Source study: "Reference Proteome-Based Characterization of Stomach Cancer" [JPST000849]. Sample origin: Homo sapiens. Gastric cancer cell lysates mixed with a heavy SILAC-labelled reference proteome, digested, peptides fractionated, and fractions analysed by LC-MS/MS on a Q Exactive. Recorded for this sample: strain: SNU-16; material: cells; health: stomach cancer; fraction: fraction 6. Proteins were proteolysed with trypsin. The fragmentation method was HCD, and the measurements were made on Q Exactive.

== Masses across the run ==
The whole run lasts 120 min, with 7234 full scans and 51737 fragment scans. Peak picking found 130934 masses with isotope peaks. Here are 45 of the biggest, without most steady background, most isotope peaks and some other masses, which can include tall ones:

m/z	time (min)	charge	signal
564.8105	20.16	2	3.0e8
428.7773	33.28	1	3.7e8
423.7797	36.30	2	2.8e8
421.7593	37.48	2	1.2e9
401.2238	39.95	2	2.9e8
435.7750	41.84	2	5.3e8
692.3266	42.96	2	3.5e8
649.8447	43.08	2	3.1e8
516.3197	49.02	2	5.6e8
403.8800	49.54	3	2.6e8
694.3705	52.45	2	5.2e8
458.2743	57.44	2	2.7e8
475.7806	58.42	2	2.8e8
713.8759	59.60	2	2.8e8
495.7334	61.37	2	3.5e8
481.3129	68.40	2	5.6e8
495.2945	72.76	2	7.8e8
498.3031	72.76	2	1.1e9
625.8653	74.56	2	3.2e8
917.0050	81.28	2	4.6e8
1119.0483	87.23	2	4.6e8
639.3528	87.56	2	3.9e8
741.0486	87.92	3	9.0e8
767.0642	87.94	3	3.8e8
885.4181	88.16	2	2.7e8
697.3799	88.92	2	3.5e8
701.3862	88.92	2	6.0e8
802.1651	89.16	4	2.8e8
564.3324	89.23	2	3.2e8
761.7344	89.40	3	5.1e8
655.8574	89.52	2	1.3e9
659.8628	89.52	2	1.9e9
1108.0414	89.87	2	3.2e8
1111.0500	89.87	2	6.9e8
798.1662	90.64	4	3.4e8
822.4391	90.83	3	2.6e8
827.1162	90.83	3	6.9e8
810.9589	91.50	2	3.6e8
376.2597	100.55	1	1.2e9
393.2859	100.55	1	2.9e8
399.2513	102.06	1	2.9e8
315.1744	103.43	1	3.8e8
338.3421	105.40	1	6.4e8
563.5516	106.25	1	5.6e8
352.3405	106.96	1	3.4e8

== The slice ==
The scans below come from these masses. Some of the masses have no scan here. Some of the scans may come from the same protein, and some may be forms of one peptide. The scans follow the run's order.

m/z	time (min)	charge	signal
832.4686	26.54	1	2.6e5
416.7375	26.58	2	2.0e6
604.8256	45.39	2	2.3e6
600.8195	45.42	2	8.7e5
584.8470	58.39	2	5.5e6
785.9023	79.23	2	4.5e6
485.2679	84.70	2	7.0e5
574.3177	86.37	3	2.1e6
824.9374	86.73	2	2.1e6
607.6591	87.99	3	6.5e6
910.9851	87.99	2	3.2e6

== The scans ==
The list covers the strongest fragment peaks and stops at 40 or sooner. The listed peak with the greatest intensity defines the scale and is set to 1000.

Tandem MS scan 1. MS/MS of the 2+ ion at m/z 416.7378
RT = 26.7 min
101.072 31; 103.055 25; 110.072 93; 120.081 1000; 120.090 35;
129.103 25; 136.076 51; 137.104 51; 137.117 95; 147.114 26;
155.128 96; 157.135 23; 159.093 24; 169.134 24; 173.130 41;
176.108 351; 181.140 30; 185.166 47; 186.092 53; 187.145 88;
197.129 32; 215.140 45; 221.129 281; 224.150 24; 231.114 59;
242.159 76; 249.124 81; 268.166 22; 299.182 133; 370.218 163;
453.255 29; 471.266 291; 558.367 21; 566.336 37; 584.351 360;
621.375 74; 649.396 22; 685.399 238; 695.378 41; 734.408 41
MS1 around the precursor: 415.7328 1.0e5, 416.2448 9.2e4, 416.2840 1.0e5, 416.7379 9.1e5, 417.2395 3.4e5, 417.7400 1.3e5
Peptide candidates:
  FTITAGSK[+8.0142] | 0.99
Annotated peaks: imm. F at 120.081, y1-H2O at 137.117, y1 at 155.128, internal TI-CO at 187.145, internal TI-H2O at 197.129, internal TI at 215.140, a2 at 221.129, y2-H2O at 224.150, b2-H2O at 231.114, y2 at 242.159, b2 at 249.124, y3 at 299.182, y4 at 370.218, y5-H2O at 453.255, y5 at 471.266, y6-H2O at 566.336, y6 at 584.351, y7 at 685.399

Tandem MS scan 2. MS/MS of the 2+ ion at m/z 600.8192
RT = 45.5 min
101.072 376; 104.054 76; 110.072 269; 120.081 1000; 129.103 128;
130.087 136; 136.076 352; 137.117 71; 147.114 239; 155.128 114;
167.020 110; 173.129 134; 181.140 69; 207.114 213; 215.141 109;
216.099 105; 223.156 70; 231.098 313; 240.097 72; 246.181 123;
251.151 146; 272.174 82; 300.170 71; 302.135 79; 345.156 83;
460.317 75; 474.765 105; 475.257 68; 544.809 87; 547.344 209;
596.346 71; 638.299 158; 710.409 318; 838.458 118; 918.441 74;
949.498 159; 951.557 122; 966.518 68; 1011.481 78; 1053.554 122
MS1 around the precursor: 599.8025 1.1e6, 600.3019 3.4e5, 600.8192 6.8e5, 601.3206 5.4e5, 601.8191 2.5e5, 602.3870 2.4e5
Peptide candidates:
  FSQQYSTIVK | 0.99
Annotated peaks: imm. Q at 101.072, imm. F at 120.081, y1-H2O at 129.103, y1-NH3 at 130.087, imm. Y at 136.076, y1 at 147.114, a2 at 207.114, internal TI at 215.141, internal SQ at 216.099, y2 at 246.181, b3-H2O at 345.156, y4 at 460.317, y8-H2O++ at 474.765, y8-NH3++ at 475.257, y5 at 547.344, y6 at 710.409, y7 at 838.458, y8-NH3 at 949.498, y8 at 966.518, y9 at 1053.554

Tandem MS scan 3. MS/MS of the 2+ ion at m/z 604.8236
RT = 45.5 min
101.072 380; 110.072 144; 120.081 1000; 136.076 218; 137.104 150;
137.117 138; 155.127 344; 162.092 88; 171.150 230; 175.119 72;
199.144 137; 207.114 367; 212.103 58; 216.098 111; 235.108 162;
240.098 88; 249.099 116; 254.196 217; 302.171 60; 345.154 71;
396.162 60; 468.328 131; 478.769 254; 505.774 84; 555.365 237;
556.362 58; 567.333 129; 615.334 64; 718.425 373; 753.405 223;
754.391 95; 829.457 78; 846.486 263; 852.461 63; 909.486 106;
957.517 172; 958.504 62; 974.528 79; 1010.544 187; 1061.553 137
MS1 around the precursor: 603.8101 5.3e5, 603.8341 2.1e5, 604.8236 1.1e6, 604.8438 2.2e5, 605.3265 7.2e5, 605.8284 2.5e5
Compared with scan 2, this peptide measures about 8.01 Da heavier. Shifted by that mass: scan 2's y1 to 155.127, y2 to 254.196, y4 to 468.328, y5 to 555.365, y6 to 718.425.
Peptide candidates:
  FSQQYSTIVK[+8.0142] | 0.99
Annotated peaks: imm. Q at 101.072, imm. F at 120.081, imm. Y at 136.076, y1-H2O at 137.117, y1 at 155.127, a2 at 207.114, internal SQ at 216.098, b2 at 235.108, y2 at 254.196, internal STI at 302.171, b3-H2O at 345.154, y4 at 468.328, y8-H2O++ at 478.769, y5 at 555.365, y6 at 718.425, y7-NH3 at 829.457, y7 at 846.486, y8-NH3 at 957.517

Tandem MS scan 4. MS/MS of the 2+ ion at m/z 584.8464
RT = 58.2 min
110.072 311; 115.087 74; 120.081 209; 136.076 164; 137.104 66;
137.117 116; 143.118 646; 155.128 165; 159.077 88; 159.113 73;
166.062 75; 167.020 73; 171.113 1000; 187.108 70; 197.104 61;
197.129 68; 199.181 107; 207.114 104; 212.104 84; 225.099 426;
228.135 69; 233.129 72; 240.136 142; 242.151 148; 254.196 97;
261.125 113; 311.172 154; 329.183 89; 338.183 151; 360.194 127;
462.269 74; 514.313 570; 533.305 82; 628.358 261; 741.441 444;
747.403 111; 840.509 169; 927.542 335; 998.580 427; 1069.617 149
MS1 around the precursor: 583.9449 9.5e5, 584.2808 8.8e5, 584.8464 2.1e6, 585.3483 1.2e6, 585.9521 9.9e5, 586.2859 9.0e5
Peptide candidates:
  VAASVLNPYVK[+8.0142] | 0.99
Annotated peaks: imm. Y at 136.076, y1-H2O at 137.117, a2 at 143.118, y1 at 155.128, internal AS at 159.077, internal SV-CO at 159.113, b2 at 171.113, internal SV at 187.108, internal NP at 212.104, internal LN at 228.135, internal PY-CO at 233.129, b3 at 242.151, y2 at 254.196, internal PY at 261.125, b4-H2O at 311.172, b4 at 329.183, internal PYV at 360.194, y4 at 514.313, y5 at 628.358, y6 at 741.441, y7 at 840.509, y8 at 927.542, y9 at 998.580, y10 at 1069.617

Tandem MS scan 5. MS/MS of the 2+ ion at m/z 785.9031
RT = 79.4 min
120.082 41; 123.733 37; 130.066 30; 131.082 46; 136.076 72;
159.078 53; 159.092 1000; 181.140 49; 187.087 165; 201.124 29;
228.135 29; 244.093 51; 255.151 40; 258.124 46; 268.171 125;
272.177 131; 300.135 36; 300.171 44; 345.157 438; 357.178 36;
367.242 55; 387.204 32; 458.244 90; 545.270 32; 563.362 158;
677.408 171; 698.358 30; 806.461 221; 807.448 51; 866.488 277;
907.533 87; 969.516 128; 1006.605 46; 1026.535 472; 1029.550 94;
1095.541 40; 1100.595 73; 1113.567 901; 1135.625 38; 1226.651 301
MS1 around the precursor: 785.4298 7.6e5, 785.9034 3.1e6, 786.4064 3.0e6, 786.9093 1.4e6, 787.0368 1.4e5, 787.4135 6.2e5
Peptide candidates:
  SAWLSGYENPVVSR[+6.0201] | 0.99
Annotated peaks: a2 at 131.082, imm. Y at 136.076, b2 at 159.078, imm. W at 159.092, y1 at 181.140, internal LS at 201.124, internal EN at 244.093, internal AW at 258.124, y2 at 268.171, internal WL-CO at 272.177, internal WL at 300.171, b3 at 345.157, y3 at 367.242, internal WLS at 387.204, b4 at 458.244, b5 at 545.270, y5 at 563.362, y6 at 677.408, y12-NH3++ at 698.358, y7 at 806.461, y8 at 969.516, y9 at 1026.535, y10-H2O at 1095.541, y10 at 1113.567, y11 at 1226.651

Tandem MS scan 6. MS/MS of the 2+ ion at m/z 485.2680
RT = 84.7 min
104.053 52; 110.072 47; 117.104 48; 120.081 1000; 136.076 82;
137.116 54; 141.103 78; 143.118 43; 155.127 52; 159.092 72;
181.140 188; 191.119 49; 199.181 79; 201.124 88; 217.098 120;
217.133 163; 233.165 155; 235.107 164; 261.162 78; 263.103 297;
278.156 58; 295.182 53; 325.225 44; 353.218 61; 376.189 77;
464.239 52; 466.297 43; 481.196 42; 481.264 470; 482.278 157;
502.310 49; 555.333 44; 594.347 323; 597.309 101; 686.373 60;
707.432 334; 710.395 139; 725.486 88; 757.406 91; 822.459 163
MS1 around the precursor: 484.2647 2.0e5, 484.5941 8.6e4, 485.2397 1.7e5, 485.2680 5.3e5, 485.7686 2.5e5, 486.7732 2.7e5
Peptide candidates:
  FDLIWNR[+6.0201] | 0.99
Annotated peaks: imm. F at 120.081, imm. W at 159.092, y1 at 181.140, a2 at 235.107, b2 at 263.103, y2-NH3 at 278.156, y2 at 295.182, b3 at 376.189, y3-NH3 at 464.239, y3 at 481.264, y4 at 594.347, y5 at 707.432, y6 at 822.459

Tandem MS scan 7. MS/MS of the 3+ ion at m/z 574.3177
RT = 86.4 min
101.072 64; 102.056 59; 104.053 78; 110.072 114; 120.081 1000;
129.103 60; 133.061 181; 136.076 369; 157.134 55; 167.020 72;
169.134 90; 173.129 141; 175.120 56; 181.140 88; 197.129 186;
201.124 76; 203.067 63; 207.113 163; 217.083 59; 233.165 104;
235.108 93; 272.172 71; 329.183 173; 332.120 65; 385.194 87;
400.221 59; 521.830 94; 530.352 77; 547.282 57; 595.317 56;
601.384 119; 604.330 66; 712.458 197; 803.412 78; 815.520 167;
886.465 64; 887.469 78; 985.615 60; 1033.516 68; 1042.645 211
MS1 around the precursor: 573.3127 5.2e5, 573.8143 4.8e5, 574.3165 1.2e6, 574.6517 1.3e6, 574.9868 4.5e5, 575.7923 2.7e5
Peptide candidates:
  FSDSEIGGITIAHVIR[+6.0201] | 0.90
Annotated peaks: imm. E at 102.056, imm. H at 110.072, imm. F at 120.081, y1 at 181.140, internal SD at 203.067, a2 at 207.113, internal SE at 217.083, b2 at 235.108, internal GGIT at 329.183, b3-H2O at 332.120, y10++ at 521.830, y4 at 530.352, y5 at 601.384, y7 at 815.520, y9 at 985.615, y10 at 1042.645

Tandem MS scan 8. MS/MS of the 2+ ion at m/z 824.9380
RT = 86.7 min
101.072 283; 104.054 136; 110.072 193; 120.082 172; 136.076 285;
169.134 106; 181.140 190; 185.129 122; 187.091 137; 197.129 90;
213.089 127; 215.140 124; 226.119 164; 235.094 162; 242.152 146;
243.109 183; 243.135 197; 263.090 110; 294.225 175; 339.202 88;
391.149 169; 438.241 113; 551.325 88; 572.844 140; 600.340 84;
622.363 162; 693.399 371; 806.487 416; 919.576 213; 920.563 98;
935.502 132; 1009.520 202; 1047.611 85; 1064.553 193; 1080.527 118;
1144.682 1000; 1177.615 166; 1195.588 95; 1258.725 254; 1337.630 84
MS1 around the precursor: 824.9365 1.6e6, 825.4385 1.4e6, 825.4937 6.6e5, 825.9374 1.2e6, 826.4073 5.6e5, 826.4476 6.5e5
Peptide candidates:
  MMQNPQILAALQER[+6.0201] | 0.99
Annotated peaks: imm. Q at 101.072, imm. M at 104.054, y1 at 181.140, internal LA at 185.129, internal PQ at 226.119, a2 at 235.094, internal QI at 242.152, internal QN at 243.109, b2 at 263.090, internal PQI at 339.202, b3 at 391.149, y3 at 438.241, y4 at 551.325, y10++ at 572.844, y5 at 622.363, y6 at 693.399, y7 at 806.487, y8 at 919.576, b10-H2O at 1080.527, y10 at 1144.682, y11 at 1258.725

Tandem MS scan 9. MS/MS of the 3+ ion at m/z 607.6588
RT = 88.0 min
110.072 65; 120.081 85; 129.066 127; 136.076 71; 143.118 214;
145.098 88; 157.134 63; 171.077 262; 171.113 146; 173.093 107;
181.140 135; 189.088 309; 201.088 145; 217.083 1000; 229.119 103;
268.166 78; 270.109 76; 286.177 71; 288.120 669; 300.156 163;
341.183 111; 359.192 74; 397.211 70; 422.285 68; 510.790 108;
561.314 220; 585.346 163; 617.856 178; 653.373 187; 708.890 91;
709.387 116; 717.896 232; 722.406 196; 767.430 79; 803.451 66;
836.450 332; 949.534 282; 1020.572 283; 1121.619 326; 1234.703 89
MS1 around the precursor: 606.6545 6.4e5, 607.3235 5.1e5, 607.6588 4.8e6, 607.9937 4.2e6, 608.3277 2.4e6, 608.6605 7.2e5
Peptide candidates:
  TDAVEALTALNHYQIR[+6.0201] | 0.99
Annotated peaks: imm. H at 110.072, imm. Y at 136.076, internal AV-CO at 143.118, internal TA-CO at 145.098, internal AV at 171.113, internal TA at 173.093, y1 at 181.140, a2 at 189.088, internal EA at 201.088, b2 at 217.083, internal VE at 229.119, internal ALT-H2O at 268.166, b3-H2O at 270.109, internal ALT at 286.177, b3 at 288.120, internal AVE at 300.156, y3 at 422.285, y8++ at 510.790, y9++ at 561.314, y4 at 585.346, y10++ at 617.856, y11++ at 653.373, y12-H2O++ at 708.890, y12-NH3++ at 709.387, y12++ at 717.896, y5 at 722.406, y13++ at 767.430, y6 at 836.450, y7 at 949.534, y8 at 1020.572, y9 at 1121.619, y10 at 1234.703

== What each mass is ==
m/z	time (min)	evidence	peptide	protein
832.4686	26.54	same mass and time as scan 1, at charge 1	FTITAGSK[+8.0142]	FABP1
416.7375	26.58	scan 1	FTITAGSK[+8.0142]	FABP1
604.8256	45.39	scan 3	FSQQYSTIVK[+8.0142]	MACF1
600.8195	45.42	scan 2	FSQQYSTIVK	MACF1
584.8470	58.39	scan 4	VAASVLNPYVK[+8.0142]	ATP5PO
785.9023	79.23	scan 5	SAWLSGYENPVVSR[+6.0201]	P4HA1
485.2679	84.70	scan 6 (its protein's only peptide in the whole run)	FDLIWNR[+6.0201]	ATPAF1 (rests on one peptide)
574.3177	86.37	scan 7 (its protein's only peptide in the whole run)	FSDSEIGGITIAHVIR[+6.0201]	STAT6 (rests on one peptide)
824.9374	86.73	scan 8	MMQNPQILAALQER[+6.0201]	NAP1L1
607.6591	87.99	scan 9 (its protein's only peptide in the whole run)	TDAVEALTALNHYQIR[+6.0201]	HNRNPLL (rests on one peptide)
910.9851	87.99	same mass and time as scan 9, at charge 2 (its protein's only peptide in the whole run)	TDAVEALTALNHYQIR[+6.0201]	HNRNPLL (rests on one peptide)